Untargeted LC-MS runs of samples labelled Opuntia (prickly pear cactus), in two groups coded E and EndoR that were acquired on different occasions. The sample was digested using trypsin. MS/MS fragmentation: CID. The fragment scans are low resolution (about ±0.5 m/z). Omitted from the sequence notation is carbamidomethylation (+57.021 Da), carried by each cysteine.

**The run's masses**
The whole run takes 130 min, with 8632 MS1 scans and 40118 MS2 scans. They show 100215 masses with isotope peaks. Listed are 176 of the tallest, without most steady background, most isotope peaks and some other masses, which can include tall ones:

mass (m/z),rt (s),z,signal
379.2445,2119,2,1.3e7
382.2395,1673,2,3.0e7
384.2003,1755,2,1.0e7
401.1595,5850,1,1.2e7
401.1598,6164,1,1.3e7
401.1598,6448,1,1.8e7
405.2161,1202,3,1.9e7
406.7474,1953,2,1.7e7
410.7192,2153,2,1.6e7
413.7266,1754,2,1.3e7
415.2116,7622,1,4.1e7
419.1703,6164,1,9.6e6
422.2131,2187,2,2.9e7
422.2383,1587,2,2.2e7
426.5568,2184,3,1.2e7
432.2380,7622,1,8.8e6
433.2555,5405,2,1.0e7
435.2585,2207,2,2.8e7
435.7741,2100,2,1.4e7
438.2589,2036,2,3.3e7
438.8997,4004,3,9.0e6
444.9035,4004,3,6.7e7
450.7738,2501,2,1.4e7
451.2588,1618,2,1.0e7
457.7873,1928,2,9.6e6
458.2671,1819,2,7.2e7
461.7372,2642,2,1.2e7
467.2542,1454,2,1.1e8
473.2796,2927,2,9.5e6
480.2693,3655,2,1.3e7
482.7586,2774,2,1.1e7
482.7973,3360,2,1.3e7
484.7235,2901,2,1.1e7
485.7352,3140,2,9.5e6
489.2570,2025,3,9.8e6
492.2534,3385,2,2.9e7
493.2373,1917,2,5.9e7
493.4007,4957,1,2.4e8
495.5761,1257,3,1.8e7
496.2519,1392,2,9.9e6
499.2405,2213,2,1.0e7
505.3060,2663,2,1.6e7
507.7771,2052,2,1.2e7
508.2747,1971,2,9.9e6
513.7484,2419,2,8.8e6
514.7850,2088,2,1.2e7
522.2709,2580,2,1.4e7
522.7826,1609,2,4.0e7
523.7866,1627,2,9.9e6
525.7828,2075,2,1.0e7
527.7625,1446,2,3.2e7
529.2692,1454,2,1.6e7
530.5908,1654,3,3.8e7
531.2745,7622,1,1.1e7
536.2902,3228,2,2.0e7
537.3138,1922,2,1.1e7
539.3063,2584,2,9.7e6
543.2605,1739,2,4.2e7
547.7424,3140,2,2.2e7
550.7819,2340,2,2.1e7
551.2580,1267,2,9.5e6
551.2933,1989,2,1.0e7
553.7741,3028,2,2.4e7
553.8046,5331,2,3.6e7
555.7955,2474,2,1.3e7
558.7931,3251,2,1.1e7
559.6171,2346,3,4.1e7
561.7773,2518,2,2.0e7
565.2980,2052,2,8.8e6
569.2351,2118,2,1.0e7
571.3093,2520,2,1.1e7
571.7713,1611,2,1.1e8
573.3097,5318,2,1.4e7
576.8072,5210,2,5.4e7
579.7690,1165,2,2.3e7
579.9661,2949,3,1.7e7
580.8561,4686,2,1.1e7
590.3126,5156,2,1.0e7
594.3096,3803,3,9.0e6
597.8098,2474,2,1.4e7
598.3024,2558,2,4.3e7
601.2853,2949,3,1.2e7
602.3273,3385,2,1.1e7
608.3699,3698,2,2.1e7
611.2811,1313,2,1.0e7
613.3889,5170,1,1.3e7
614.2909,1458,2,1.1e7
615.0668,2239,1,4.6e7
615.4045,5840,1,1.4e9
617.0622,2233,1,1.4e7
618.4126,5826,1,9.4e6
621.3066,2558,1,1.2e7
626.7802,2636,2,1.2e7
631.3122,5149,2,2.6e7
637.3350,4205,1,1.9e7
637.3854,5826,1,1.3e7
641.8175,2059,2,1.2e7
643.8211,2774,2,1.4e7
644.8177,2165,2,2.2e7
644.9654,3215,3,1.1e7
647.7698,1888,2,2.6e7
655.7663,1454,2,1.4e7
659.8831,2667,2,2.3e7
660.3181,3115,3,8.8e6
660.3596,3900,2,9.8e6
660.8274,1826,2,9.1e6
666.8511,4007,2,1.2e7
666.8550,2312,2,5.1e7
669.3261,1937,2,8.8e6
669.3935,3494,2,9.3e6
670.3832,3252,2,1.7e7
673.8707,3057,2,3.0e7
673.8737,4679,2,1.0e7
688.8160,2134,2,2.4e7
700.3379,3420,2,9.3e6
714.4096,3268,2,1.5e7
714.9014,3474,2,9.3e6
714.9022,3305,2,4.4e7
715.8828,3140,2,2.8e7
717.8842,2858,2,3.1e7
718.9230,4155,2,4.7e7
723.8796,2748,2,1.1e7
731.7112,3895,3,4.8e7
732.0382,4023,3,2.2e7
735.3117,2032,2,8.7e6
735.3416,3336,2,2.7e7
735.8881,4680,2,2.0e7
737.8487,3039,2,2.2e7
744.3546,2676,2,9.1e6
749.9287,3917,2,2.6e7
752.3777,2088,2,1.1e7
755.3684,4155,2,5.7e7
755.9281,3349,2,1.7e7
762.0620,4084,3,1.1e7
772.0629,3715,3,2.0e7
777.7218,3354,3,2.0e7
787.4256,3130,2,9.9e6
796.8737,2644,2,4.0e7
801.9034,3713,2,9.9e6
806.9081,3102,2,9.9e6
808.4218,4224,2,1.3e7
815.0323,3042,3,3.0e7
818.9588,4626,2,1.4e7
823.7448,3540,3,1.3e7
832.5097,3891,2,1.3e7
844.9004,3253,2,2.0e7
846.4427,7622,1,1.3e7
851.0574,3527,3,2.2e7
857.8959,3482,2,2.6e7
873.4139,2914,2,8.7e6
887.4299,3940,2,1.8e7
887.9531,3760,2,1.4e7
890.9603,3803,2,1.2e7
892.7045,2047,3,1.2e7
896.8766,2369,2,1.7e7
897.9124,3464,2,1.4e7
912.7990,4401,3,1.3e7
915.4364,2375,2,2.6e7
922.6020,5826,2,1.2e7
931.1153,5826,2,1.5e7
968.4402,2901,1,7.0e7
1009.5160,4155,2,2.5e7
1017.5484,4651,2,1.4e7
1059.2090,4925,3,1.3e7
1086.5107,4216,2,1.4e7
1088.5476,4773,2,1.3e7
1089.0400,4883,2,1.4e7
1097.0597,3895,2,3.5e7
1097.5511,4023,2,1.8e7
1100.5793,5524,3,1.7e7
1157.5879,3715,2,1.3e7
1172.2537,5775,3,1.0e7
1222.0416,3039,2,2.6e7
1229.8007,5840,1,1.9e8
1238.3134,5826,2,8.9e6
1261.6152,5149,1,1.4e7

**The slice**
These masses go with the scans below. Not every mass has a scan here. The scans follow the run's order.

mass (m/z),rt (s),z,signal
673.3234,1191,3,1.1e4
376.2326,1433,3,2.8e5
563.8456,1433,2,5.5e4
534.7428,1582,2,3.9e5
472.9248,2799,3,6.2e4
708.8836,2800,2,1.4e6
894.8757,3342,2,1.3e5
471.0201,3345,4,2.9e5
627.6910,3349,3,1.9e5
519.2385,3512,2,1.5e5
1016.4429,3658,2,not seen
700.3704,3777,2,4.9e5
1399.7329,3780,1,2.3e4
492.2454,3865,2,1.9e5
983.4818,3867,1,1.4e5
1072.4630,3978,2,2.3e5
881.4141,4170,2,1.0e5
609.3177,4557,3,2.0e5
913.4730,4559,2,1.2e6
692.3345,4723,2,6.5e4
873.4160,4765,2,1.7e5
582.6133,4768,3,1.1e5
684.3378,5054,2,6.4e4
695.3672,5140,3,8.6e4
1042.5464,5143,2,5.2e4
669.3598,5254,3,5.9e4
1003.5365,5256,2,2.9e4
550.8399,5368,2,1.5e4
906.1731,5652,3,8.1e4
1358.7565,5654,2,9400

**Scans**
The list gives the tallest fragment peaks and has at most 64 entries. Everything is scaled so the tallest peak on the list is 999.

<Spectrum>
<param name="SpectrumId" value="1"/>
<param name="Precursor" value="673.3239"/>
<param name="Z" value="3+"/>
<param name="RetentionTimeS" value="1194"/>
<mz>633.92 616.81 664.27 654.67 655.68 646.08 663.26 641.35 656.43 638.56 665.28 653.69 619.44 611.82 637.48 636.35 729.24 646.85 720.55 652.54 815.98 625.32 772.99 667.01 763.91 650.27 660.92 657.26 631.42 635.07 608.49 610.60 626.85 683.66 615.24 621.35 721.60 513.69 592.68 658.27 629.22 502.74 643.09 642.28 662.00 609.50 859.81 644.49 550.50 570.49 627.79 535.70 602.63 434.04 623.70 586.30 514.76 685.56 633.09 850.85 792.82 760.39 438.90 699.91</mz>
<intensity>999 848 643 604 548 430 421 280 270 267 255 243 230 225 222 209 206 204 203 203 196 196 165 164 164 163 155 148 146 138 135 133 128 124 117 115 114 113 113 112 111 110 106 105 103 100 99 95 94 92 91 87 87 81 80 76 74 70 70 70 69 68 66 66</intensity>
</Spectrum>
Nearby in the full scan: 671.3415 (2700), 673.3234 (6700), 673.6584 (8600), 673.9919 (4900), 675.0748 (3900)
Marked peaks:
y14++ 772.99
b13++ 631.42
b15++ 760.39
y16-H2O++ 850.85
Likeliest peptide: (-17.03)-QTSSSSSTSRPATEEARPR (confidence 0.70)

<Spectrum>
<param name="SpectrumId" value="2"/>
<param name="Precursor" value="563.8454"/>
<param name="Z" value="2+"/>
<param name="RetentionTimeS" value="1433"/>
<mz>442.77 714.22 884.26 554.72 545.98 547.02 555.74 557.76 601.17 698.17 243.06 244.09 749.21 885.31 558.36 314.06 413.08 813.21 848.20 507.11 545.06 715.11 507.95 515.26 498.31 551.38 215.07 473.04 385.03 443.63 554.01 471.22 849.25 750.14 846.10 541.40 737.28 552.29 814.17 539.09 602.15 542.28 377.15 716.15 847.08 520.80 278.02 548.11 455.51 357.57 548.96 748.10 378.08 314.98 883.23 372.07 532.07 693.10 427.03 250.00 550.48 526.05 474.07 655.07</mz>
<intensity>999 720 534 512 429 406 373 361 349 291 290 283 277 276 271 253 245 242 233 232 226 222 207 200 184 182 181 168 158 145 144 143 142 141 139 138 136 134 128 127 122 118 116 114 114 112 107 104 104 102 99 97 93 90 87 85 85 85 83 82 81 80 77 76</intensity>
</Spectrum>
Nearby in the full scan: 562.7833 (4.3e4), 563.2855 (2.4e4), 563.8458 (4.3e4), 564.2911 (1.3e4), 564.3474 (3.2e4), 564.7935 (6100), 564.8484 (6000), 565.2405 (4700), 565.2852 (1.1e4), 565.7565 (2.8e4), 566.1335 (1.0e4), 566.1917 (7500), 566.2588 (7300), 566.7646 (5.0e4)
Marked peaks:
y3 372.07
y4 473.04
y5 601.17
y6 714.22
y7 813.21
y8 884.26
y8++ 442.77
b2 243.06
b3 314.06
b4 413.08
b5 526.05
b8 883.23
b7-H2O 737.28
a2 215.07
a4 385.03
p-H2O++ 554.72
y5 isotope 602.15
y6 isotope 715.11
y7 isotope 814.17
y8 isotope 885.31
Likeliest peptide: IEAVIQTKPK (confidence 0.99)

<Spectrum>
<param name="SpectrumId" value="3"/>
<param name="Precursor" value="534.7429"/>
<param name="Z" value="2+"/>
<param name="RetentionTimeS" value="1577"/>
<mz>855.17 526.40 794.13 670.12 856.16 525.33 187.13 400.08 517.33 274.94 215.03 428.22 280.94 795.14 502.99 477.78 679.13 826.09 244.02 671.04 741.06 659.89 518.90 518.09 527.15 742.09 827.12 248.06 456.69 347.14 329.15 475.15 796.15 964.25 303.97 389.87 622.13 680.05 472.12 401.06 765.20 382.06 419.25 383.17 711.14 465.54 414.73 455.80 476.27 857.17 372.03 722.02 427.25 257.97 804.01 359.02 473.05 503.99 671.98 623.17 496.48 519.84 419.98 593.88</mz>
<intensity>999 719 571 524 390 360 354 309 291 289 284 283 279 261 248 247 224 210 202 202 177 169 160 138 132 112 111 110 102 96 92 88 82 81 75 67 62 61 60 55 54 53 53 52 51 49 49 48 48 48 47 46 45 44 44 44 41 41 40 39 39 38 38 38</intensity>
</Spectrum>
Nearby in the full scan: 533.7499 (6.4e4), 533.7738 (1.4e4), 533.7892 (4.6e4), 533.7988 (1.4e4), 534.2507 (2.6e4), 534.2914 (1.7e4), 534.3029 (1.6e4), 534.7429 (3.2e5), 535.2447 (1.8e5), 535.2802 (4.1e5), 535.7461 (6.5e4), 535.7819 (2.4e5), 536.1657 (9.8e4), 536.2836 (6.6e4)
Marked peaks:
y2 248.06
y3 347.14
y4 475.15
y5 622.13
y6 679.13
y7 794.13
y8++ 477.78
b2 274.94
b3 389.87
b5 593.88
b6 722.02
b2-NH3 257.97
b3-H2O 372.03
b7-NH3 804.01
p-H2O++ 525.33
p-NH3++ 526.40
y6 isotope 680.05
y7 isotope 795.14
Likeliest peptide: NCDGFQVTK (confidence 0.99)

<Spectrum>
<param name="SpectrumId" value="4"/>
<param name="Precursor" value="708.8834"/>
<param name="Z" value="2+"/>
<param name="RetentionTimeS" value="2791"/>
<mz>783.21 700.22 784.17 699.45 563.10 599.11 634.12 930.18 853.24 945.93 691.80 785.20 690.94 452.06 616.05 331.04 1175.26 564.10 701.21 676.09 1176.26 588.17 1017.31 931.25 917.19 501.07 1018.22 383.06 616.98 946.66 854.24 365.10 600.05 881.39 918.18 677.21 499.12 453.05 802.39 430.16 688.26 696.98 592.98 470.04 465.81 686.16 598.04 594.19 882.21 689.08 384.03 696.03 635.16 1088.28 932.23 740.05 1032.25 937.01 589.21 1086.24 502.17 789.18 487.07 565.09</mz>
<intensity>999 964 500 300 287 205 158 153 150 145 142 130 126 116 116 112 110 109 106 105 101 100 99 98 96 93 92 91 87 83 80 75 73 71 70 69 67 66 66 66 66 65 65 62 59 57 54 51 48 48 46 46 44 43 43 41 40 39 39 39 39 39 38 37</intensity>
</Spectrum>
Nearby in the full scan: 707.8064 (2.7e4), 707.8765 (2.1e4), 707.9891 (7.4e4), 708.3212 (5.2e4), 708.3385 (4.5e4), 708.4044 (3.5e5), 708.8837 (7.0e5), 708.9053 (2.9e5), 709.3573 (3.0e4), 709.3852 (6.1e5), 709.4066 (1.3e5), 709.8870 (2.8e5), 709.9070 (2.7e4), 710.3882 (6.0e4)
Marked peaks:
y3 331.04
y4 430.16
y5 501.07
y7 686.16
y8 783.21
y9 930.18
y10 1017.31
y11 1088.28
y12++ 588.17
b5 487.07
b6 634.12
b11 1086.24
b4-NH3 383.06
b5-NH3 470.04
b6-H2O 616.05
p-H2O++ 700.22
y5 isotope 502.17
b6 isotope 635.16
y8 isotope 784.17
y9 isotope 931.25
Likeliest peptide: QLSASFPGQAVGVR (confidence 0.99)

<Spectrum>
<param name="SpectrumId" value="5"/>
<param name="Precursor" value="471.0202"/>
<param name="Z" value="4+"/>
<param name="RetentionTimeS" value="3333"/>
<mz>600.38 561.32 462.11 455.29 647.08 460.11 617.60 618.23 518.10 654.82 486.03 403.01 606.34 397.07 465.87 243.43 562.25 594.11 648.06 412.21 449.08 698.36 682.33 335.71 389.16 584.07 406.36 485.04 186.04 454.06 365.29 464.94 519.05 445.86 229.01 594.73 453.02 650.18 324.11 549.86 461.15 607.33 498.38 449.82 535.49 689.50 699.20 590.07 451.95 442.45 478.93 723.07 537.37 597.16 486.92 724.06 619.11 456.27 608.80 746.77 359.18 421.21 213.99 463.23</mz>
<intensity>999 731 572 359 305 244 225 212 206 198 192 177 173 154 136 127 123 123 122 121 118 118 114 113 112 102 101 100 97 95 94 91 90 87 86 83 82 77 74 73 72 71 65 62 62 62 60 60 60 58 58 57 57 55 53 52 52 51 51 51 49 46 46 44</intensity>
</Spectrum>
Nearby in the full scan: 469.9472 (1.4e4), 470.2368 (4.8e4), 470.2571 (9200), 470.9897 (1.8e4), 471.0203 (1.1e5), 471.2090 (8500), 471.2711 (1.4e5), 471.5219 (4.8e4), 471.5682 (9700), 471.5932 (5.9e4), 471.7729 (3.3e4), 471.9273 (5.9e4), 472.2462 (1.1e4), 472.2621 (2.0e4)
Marked peaks:
y3 389.16
y4 518.10
y5 647.08
y9++ 549.86
y10++ 606.34
y12++ 698.36
b4 486.03
b4++ 243.43
b6++ 335.71
b10++ 561.32
b11++ 617.60
b12++ 682.33
b12+++ 455.29
a2 213.99
b4 isotope 486.92
y4 isotope 519.05
y5 isotope 648.06
Likeliest peptide: IKEDPSLKPILEEIEK (confidence 0.99)

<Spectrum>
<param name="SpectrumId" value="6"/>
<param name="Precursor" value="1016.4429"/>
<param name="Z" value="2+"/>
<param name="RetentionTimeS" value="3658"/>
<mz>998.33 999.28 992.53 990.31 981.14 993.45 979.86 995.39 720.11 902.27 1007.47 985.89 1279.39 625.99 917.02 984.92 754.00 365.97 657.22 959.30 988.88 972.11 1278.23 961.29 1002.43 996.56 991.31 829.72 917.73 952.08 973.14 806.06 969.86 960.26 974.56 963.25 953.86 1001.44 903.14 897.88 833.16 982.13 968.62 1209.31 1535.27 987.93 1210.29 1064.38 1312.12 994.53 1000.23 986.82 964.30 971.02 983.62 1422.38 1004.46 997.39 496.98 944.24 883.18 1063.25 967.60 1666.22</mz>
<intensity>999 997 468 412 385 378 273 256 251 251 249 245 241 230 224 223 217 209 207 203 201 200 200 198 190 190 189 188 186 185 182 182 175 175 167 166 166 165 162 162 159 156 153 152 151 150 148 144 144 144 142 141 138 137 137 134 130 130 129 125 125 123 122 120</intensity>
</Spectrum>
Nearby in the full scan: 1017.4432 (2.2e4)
Marked peaks:
y6 720.11
y7 833.16
y8 961.29
y15++ 902.27
b3 365.97
b4 496.98
b5 625.99
b6 754.00
y8-NH3 944.24
b8-H2O 952.08
p-H2O++ 1007.47
Likeliest peptide: (+42.01)-ADHMEQSETQIMEEVGR (confidence 0.99)

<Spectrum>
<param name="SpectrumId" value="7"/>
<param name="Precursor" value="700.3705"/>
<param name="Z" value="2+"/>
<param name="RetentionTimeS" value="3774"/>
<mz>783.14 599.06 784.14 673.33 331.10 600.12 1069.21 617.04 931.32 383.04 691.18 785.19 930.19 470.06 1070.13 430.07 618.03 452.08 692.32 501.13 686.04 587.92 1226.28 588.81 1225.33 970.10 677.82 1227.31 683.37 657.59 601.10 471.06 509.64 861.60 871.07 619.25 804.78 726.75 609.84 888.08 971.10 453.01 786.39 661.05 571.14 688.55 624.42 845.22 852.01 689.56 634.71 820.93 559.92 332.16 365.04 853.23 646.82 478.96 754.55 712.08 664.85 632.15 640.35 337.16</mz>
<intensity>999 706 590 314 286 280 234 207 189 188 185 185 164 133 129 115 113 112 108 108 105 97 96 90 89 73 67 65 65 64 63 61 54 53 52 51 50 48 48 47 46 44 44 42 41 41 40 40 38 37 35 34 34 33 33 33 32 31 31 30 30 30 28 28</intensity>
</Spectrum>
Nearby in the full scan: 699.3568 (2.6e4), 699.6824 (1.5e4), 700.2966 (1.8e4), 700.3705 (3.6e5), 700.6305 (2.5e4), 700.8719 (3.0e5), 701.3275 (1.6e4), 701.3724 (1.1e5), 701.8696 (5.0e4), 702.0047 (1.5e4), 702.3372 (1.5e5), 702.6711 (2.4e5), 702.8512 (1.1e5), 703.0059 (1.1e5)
Against scan 4, the neutral mass is about 17.03 Da lighter. Recurring here: scan 4's y3, y4, y5, y7, y8 and y9. Shifted by that mass: scan 4's b5 to 470.06, b6 to 617.04, b11 to 1069.21.
Marked peaks:
y3 331.10
y4 430.07
y5 501.13
y7 686.04
y8 783.14
y9 930.19
b4 383.04
b5 470.06
b6 617.04
b10 970.10
b11 1069.21
b13 1225.33
b4-H2O 365.04
b5-H2O 452.08
b6-H2O 599.06
p-H2O++ 691.18
y8 isotope 784.14
b10 isotope 971.10
b11 isotope 1070.13
Likeliest peptide: (-17.03)-QLSASFPGQAVGVR (confidence 0.99)

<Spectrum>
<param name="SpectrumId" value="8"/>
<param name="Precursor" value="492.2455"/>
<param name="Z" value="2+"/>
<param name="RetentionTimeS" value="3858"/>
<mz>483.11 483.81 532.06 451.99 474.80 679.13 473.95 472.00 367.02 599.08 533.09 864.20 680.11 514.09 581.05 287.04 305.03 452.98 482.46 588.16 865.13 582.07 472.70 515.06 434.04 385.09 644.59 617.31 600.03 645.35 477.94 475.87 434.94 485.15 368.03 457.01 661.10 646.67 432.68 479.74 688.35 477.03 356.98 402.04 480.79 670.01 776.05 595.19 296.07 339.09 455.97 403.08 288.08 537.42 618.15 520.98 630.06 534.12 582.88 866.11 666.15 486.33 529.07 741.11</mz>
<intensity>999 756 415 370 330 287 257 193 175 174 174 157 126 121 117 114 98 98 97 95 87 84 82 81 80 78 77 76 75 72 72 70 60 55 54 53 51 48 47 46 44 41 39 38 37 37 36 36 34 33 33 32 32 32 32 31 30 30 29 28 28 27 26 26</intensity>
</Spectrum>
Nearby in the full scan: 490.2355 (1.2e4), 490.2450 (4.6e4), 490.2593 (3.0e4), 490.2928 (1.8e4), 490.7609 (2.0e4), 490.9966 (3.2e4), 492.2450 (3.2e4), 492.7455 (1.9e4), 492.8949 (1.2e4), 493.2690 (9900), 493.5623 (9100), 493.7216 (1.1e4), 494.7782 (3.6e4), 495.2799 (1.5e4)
Marked peaks:
y3 305.03
y4 451.99
y5 599.08
y7 741.11
b4 385.09
b5 532.06
b6 679.13
b8 864.20
y3-H2O 287.04
y4-H2O 434.04
y5-H2O 581.05
b3-H2O 296.07
b4-H2O 367.02
b5-H2O 514.09
b6-H2O 661.10
p-H2O++ 483.11
b4-H2O isotope 368.03
y4 isotope 452.98
b5 isotope 533.09
y5 isotope 600.03
b6 isotope 680.11
b8 isotope 865.13
Likeliest peptide: EIAAFFGQT (confidence 0.99)

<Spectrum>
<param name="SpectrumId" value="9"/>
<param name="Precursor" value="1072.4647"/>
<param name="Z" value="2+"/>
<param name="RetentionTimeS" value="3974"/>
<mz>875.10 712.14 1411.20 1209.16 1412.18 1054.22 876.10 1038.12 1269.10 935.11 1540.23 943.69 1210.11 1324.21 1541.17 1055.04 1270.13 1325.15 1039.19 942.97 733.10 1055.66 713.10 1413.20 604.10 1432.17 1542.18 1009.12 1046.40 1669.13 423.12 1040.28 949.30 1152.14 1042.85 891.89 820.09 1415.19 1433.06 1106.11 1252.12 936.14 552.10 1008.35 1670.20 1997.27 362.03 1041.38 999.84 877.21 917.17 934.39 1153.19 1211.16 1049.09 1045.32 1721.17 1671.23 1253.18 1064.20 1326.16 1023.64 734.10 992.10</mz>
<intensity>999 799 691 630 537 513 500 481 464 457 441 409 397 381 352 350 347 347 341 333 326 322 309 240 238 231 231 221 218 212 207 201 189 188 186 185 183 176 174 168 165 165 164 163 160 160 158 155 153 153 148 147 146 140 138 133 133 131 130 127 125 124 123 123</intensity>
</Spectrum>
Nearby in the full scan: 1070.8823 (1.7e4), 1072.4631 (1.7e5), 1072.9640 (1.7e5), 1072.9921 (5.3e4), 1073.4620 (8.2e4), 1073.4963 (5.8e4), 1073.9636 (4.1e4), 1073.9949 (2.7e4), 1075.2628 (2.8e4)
Marked peaks:
y3 423.12
y4 552.10
y5 712.14
y6 875.10
y7 1038.12
y8 1152.14
y9 1209.16
y10 1324.21
y11 1411.20
y12 1540.23
y14++ 891.89
y15++ 949.30
b3 362.03
b5 604.10
b6 733.10
b7 820.09
b8 935.11
b9 992.10
b10 1106.11
b11 1269.10
b12 1432.17
b14 1721.17
b8-H2O 917.17
b11-NH3 1252.12
b12-NH3 1415.19
y5 isotope 713.10
b6 isotope 734.10
y6 isotope 876.10
b8 isotope 936.14
y7 isotope 1039.19
y8 isotope 1153.19
y9 isotope 1210.11
b11-NH3 isotope 1253.18
b11 isotope 1270.13
y10 isotope 1325.15
y11 isotope 1412.18
b12 isotope 1433.06
y12 isotope 1541.17
Likeliest peptide: VFDLEESDGNYYCEYIK (confidence 0.99)

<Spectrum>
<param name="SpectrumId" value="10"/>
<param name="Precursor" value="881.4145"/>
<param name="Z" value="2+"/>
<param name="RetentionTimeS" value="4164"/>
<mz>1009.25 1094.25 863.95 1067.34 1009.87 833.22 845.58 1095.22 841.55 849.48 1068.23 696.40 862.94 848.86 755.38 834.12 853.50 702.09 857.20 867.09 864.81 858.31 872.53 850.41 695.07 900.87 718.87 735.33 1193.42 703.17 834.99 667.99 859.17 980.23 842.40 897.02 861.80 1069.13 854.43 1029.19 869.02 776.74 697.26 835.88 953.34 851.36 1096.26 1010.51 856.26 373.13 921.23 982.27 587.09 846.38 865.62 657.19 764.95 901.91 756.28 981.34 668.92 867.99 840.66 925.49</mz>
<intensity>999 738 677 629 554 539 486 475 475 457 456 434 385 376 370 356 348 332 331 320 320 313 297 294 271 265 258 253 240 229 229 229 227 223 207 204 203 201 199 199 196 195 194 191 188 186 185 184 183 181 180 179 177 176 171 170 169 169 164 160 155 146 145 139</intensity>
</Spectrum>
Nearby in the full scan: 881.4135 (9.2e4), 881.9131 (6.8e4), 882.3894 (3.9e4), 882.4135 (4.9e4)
Marked peaks:
y3 373.13
y5 587.09
y6 702.09
y7 833.22
y8 980.23
y9 1094.25
y10 1193.42
y12++ 735.33
b5 667.99
b6-NH3 764.95
y7 isotope 834.12
y8 isotope 981.34
y9 isotope 1095.22
Likeliest peptide: YEEM(+15.99)VNFMDTLVVR (confidence 0.90)

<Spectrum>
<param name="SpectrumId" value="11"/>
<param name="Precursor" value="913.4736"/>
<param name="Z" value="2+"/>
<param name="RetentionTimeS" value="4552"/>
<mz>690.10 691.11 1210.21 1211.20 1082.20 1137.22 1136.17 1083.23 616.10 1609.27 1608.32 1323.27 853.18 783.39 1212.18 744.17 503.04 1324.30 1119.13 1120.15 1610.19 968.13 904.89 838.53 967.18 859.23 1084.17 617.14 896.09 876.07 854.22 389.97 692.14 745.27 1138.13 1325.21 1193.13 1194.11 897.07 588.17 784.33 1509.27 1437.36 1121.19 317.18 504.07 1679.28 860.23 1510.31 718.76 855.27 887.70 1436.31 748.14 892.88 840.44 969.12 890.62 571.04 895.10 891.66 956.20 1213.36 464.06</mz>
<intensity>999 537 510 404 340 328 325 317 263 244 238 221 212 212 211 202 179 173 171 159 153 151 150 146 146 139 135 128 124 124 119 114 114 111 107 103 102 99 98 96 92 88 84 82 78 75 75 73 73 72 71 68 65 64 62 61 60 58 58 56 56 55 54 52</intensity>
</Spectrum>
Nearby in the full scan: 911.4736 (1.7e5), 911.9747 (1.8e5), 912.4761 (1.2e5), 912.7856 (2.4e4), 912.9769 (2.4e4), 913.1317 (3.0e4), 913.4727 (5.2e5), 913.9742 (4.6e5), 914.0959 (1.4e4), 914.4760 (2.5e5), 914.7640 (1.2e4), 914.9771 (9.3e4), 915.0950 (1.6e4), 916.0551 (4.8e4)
Marked peaks:
y4 464.06
y6 690.10
y7 853.18
y8 967.18
y9 1082.20
y10 1210.21
y11 1323.27
y12++ 718.76
y13++ 783.39
b3 389.97
b4 503.04
b5 616.10
b6 744.17
b7 859.23
b9 1136.17
b8-NH3 956.20
a5 588.17
b4 isotope 504.07
b5 isotope 617.14
y6 isotope 691.11
b6 isotope 745.27
y7 isotope 854.22
b7 isotope 860.23
y10 isotope 1211.20
y11 isotope 1324.30
Likeliest peptide: FLELLQDNYPEFVAK (confidence 0.99)

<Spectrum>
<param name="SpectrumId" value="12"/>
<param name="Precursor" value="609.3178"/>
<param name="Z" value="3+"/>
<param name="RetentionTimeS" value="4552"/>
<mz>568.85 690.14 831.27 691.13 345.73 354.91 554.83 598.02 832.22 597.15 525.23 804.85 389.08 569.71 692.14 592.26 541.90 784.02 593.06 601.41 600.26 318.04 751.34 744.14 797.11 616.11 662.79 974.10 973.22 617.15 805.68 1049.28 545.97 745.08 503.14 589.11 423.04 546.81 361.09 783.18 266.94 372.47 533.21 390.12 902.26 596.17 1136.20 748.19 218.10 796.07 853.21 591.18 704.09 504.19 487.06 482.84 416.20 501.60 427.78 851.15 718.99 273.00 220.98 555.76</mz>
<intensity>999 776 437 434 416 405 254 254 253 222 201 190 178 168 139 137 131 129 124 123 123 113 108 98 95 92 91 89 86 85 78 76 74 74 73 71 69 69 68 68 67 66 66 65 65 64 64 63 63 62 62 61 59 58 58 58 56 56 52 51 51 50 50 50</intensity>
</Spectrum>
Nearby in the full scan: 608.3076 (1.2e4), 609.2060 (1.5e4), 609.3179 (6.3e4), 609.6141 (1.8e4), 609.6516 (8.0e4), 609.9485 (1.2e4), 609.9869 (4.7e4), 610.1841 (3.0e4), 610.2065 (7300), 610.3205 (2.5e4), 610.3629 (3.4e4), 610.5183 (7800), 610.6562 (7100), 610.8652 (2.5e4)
Same neutral mass as scan 11, in a different charge state and at about the same time. Recurring here: scan 11's b4, b5, b6, b9, y6, y7 and y13++.
Marked peaks:
y2 218.10
y6 690.14
y6++ 345.73
y7 853.21
y9++ 541.90
y11++ 662.79
y13++ 783.18
b4 503.14
b5 616.11
b6 744.14
b8 973.22
b8++ 487.06
b9 1136.20
b9++ 568.85
b13++ 804.85
b5-H2O 598.02
y6 isotope 691.13
Likeliest peptide: FLELLQDNYPEFVAK (confidence 0.99)

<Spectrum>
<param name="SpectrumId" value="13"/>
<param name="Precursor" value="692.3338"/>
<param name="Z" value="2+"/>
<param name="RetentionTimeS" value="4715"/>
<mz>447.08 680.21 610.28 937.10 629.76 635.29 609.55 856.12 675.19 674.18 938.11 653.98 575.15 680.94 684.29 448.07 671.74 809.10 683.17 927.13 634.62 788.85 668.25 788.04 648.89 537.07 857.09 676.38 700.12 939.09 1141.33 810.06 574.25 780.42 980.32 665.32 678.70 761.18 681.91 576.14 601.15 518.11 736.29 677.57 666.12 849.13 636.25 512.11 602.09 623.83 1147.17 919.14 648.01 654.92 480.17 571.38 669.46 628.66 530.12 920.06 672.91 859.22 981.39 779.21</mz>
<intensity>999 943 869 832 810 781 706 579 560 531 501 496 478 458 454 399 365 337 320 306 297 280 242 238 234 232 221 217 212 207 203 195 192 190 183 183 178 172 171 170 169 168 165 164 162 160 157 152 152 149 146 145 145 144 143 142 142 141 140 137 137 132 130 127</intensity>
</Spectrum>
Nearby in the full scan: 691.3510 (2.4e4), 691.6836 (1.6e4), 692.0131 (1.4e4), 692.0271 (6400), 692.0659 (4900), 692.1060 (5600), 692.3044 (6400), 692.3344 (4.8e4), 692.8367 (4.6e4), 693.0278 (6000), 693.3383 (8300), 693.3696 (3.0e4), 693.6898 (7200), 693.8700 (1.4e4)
Marked peaks:
y4 447.08
y6 575.15
y7 761.18
b7 809.10
b9 937.10
b9-H2O 919.14
y5 or b5-H2O 518.11
p-H2O++ 683.17
y4 isotope 448.07
y6 isotope 576.14
b7 isotope 810.06
b9 isotope 938.11
Likeliest peptide: TM(+15.99)ISSSWGAPLAF (confidence 0.45)

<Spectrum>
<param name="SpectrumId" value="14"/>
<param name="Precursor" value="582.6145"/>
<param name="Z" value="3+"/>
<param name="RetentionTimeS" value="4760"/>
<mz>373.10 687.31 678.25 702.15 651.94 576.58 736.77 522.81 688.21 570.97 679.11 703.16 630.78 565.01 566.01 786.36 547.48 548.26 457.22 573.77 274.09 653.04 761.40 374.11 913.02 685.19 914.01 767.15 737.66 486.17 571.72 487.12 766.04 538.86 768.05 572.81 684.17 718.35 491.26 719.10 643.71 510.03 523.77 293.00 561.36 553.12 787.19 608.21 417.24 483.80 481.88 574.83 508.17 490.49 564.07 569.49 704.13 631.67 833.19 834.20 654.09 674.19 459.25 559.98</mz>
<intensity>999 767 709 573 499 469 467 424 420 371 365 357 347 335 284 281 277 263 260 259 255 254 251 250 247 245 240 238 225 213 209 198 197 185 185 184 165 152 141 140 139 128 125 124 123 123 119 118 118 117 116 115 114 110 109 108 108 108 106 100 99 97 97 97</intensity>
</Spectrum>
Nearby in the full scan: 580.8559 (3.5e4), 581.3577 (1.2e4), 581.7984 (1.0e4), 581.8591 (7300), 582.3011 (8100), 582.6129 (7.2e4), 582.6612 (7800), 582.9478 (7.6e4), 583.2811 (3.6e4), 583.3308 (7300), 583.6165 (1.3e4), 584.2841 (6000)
Relative to scan 10, this peptide measures about 15.99 Da lighter. Shared peaks include that scan's y3, y6 and y7. Shifted by that mass: scan 10's b5 to 651.94.
Marked peaks:
y2 274.09
y3 373.10
y4 486.17
y6 702.15
y7 833.19
y7++ 417.24
y8++ 490.49
y9++ 547.48
b2 293.00
b4 553.12
b5 651.94
b6 766.04
b7 913.02
b7++ 457.22
b8++ 522.81
b10++ 630.78
b11++ 687.31
b12++ 736.77
b13++ 786.36
y6-H2O 684.17
y6-NH3 685.19
b9-H2O++ 570.97
b11-H2O++ 678.25
p-H2O+++ 576.58
y3 isotope 374.11
b5 isotope 653.04
Likeliest peptide: YEEMVNFMDTLVVR (confidence 0.99)

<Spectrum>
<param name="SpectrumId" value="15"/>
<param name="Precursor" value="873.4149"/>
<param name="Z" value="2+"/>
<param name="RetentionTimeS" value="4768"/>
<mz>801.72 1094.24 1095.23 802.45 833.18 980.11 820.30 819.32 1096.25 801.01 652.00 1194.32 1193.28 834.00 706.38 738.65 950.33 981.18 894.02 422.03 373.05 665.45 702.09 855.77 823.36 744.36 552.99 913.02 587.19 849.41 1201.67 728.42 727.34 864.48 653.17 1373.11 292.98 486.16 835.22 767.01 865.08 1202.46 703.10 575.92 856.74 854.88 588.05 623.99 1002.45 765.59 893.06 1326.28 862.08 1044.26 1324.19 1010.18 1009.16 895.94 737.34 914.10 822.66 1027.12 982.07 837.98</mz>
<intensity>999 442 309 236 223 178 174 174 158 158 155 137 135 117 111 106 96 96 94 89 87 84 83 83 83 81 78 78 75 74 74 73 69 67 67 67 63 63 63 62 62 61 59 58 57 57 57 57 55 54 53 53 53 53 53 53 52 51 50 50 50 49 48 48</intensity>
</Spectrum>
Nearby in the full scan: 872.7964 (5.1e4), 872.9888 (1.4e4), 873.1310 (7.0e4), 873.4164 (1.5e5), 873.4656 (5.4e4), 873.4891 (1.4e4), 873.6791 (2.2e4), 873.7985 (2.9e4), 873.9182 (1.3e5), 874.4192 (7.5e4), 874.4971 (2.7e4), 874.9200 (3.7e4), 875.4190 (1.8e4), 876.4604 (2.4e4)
Same neutral mass as scan 14, at another charge and at about the same time. Shared peaks include that scan's b2, b4, b5, b7, y3, y4, y6 and y7.
Marked peaks:
y3 373.05
y4 486.16
y5 587.19
y6 702.09
y7 833.18
y8 980.11
y9 1094.24
y10 1193.28
y12++ 727.34
b2 292.98
b3 422.03
b4 552.99
b5 652.00
b7 913.02
b8 1044.26
b11 1373.11
b7-NH3 895.94
b8-NH3 1027.12
a5 623.99
b5 isotope 653.17
y7 isotope 834.00
b7 isotope 914.10
y8 isotope 981.18
y9 isotope 1095.23
Likeliest peptide: YEEMVNFMDTLVVR (confidence 0.99)

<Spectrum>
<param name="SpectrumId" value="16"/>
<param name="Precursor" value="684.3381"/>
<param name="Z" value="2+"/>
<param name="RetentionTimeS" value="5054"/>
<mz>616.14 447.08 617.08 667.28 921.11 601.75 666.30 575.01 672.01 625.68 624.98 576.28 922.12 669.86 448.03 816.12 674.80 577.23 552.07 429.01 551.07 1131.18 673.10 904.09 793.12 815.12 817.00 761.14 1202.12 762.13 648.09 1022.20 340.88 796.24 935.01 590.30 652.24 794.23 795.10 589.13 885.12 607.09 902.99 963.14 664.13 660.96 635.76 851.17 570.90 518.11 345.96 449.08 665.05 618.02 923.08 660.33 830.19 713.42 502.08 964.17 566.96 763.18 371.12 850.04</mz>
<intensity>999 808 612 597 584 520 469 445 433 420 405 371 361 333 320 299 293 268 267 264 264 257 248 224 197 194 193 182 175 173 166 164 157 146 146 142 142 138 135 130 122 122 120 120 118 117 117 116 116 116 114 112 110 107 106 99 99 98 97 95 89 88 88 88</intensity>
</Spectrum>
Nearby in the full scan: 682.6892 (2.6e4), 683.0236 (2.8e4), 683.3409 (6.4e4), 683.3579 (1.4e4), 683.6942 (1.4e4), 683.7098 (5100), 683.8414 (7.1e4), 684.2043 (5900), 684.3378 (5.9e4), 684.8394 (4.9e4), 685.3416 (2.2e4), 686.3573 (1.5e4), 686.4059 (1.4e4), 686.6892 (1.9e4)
Marked peaks:
y4 447.08
y5 518.11
y6 575.01
y7 761.14
y9 935.01
y10 1022.20
b3 345.96
b6 607.09
b7 793.12
b8 850.04
b9 921.11
b11 1131.18
y4-H2O 429.01
y8-H2O 830.19
b5-H2O 502.08
y4 isotope 448.03
b9 isotope 922.12
Likeliest peptide: TMISSSWGAPLAF (confidence 0.99)

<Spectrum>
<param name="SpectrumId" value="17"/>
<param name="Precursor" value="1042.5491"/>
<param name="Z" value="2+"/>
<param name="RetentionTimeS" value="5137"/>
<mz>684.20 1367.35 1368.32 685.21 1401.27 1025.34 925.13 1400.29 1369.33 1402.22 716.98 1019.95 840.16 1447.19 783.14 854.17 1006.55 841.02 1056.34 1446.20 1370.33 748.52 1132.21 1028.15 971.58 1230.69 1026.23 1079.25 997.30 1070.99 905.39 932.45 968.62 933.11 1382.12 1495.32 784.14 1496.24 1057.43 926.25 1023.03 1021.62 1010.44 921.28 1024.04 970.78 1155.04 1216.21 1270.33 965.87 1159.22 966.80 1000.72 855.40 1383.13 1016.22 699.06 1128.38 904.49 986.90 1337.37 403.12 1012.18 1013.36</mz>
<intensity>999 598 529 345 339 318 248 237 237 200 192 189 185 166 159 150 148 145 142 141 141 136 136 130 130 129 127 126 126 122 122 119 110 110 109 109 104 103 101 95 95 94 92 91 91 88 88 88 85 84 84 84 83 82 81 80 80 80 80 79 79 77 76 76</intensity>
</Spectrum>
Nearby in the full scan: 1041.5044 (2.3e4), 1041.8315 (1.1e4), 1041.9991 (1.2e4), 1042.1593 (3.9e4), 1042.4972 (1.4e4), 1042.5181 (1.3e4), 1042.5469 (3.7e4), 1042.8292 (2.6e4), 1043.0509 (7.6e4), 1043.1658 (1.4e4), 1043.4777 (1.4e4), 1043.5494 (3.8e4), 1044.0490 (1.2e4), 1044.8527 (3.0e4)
Marked peaks:
y3 403.12
y7 783.14
y8 854.17
y9 925.13
y10 1056.34
y12 1270.33
y13 1367.35
b7 716.98
b10 1028.15
b11 1159.22
b14 1400.29
b7-H2O 699.06
y6 or y13++ 684.20
y7 isotope 784.14
y9 isotope 926.25
y10 isotope 1057.43
y13 isotope 1368.32
Likeliest peptide: GDATMLQPTLMAAVPAILDR (confidence 0.99)

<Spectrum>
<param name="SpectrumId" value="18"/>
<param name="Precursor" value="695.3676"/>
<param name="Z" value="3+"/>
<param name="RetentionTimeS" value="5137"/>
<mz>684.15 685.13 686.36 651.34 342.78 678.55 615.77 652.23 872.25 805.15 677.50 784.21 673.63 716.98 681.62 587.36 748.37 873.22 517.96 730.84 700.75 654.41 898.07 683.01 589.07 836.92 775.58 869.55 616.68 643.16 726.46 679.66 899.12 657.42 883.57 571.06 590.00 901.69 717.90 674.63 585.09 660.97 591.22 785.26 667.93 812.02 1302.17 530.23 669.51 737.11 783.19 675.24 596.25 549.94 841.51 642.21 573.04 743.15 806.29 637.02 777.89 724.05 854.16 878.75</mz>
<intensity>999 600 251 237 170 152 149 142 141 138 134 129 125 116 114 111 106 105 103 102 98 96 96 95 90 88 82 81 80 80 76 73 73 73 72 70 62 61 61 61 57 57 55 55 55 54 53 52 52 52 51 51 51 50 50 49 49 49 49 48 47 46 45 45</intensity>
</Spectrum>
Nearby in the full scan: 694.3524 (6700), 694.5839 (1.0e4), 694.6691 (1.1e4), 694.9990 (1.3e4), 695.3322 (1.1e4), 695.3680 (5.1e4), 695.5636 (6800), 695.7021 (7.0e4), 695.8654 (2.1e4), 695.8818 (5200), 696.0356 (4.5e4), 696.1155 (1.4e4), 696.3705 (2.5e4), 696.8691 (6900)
Marked peaks:
y5 587.36
y6 684.15
y6++ 342.78
y7 783.19
y11++ 585.09
y14++ 748.37
y15++ 805.15
b6 589.07
b7 716.98
b12++ 615.77
b13++ 651.34
b14++ 700.75
b13-H2O++ 642.21
b18++ or b9-NH3 898.07
b7 isotope 717.90
Likeliest peptide: GDATMLQPTLMAAVPAILDR (confidence 0.90)

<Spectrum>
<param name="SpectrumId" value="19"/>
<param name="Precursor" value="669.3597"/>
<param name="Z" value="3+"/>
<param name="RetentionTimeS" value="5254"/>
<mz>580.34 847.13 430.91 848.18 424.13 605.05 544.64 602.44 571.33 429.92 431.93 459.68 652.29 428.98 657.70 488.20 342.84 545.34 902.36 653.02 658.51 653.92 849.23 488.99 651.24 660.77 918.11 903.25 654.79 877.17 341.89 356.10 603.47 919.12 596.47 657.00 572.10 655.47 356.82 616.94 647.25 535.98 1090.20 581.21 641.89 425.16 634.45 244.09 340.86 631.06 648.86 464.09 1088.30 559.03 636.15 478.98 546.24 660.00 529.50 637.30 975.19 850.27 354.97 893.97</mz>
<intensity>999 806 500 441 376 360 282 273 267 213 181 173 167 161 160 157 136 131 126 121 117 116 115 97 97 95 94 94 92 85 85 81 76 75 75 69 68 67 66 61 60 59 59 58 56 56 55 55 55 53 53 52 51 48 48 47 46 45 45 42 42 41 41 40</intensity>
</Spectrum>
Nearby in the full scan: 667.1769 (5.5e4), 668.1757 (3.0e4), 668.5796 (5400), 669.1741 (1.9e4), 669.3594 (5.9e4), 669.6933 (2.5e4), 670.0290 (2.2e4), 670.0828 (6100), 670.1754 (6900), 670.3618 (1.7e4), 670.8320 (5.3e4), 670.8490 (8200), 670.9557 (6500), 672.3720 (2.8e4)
Marked peaks:
y2 244.09
y8 847.13
y8++ 424.13
y9 918.11
y9++ 459.68
y18++ 902.36
b6 559.03
b10 975.19
b11 1088.30
b11++ 544.64
b12++ 580.34
b12-H2O++ 571.33
b10++ or b5 488.20
y8 isotope 848.18
Likeliest peptide: TTLTAALTMALAPFGNSTPK (confidence 0.99)

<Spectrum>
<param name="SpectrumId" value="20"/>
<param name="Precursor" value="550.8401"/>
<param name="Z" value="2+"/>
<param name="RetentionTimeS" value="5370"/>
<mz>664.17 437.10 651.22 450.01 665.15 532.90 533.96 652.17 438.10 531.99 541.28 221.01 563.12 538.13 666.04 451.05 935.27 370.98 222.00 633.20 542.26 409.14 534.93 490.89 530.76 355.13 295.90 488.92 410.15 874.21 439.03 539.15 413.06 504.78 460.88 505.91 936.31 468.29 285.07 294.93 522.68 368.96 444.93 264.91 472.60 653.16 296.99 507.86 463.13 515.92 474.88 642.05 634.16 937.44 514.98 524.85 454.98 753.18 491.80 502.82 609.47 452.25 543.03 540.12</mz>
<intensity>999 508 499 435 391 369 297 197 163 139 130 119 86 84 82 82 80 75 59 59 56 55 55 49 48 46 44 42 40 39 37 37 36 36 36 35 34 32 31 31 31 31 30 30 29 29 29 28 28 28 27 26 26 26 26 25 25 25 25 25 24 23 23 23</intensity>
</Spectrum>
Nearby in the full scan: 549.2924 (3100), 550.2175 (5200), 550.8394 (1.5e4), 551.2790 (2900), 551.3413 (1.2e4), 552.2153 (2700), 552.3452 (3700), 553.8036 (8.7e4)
Marked peaks:
y2 264.91
y4 450.01
y5 563.12
y6 664.17
y8 874.21
b4 437.10
b5 538.13
b6 651.22
b9 935.27
b6-H2O 633.20
a4 409.14
b4 isotope 438.10
y4 isotope 451.05
b5 isotope 539.15
b6-H2O isotope 634.16
b6 isotope 652.17
y6 isotope 665.15
b9 isotope 936.31
Likeliest peptide: LLPITLGQVF (confidence 0.90)

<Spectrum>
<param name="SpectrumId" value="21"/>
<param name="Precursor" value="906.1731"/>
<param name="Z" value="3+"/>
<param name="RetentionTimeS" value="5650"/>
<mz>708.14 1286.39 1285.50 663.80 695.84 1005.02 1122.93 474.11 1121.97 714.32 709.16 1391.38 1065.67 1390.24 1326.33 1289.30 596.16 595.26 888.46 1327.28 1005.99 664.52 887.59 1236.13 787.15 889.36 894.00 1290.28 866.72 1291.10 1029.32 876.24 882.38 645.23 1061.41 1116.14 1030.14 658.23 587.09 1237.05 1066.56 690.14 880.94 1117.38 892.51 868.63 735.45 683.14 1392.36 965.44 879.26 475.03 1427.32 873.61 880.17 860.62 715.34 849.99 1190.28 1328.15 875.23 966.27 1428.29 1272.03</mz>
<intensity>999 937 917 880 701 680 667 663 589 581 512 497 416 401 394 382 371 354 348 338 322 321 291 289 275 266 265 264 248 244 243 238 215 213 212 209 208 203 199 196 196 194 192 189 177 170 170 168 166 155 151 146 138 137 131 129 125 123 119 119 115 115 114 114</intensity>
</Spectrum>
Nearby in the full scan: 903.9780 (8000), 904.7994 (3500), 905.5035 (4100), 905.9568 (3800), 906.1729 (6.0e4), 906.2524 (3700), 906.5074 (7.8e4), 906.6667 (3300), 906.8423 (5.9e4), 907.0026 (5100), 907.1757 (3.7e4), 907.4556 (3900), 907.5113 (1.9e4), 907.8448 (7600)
Marked peaks:
y4 474.11
y5 587.09
y6 658.23
y7 787.15
y9 1029.32
y10 1116.14
y12 1326.33
y12++ 663.80
y13++ 714.32
y19++ 1005.02
y20++ 1061.41
b6 595.26
b7 708.14
b9 876.24
b12 1190.28
b13 1289.30
b13++ 645.23
b14++ 695.84
b19++ 965.44
b21++ 1065.67
b22++ 1121.97
b24++ 1236.13
b25++ 1285.50
y8-H2O 882.38
b7-H2O 690.14
y4 isotope 475.03
b7 isotope 709.16
b13 isotope 1290.28
y12 isotope 1327.28
Likeliest peptide: SPSPLLLPAQDAVTPLSELEAIDLVK (confidence 0.99)

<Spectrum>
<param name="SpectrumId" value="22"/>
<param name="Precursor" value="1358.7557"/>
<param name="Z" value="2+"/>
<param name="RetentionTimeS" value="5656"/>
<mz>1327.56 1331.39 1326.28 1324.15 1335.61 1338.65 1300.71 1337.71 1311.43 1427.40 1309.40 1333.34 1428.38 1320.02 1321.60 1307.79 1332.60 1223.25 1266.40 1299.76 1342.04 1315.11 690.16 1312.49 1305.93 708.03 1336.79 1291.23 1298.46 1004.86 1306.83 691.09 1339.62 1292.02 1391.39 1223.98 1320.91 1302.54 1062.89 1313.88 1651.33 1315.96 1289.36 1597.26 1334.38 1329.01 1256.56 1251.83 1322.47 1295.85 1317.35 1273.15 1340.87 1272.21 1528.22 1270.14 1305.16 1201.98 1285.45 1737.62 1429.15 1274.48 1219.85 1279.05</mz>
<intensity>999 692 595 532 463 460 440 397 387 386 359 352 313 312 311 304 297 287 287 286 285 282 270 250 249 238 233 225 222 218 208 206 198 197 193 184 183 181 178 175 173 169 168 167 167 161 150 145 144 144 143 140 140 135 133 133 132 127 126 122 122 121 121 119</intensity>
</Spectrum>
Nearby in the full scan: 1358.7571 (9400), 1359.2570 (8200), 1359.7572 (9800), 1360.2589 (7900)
Marked peaks:
y23++ 1223.25
Likeliest peptide: SPSPLLLPAQDAVTPLSELEAIDLVK (confidence 0.90)

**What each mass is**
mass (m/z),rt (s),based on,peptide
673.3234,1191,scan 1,(-17.03)-QTSSSSSTSRPATEEARPR (uncertain)
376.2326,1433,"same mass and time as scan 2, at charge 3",IEAVIQTKPK
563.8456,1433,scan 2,IEAVIQTKPK
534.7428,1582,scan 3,NCDGFQVTK
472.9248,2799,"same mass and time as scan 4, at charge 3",QLSASFPGQAVGVR
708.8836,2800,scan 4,QLSASFPGQAVGVR
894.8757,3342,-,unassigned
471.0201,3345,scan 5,IKEDPSLKPILEEIEK
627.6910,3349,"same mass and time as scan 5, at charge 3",IKEDPSLKPILEEIEK
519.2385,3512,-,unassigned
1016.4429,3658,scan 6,(+42.01)-ADHMEQSETQIMEEVGR
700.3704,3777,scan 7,(-17.03)-QLSASFPGQAVGVR
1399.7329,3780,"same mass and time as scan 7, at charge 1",(-17.03)-QLSASFPGQAVGVR
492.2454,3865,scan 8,EIAAFFGQT
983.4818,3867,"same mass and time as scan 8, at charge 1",EIAAFFGQT
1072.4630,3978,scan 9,VFDLEESDGNYYCEYIK
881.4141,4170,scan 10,YEEM(+15.99)VNFMDTLVVR
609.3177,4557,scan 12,FLELLQDNYPEFVAK
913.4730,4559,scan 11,FLELLQDNYPEFVAK
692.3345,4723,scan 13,TM(+15.99)ISSSWGAPLAF (only a guess)
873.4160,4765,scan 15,YEEMVNFMDTLVVR
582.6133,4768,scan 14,YEEMVNFMDTLVVR
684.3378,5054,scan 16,TMISSSWGAPLAF
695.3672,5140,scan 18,GDATMLQPTLMAAVPAILDR
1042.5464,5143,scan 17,GDATMLQPTLMAAVPAILDR
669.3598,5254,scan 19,TTLTAALTMALAPFGNSTPK
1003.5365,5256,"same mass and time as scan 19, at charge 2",TTLTAALTMALAPFGNSTPK
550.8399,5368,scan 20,LLPITLGQVF
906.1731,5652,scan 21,SPSPLLLPAQDAVTPLSELEAIDLVK
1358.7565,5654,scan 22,SPSPLLLPAQDAVTPLSELEAIDLVK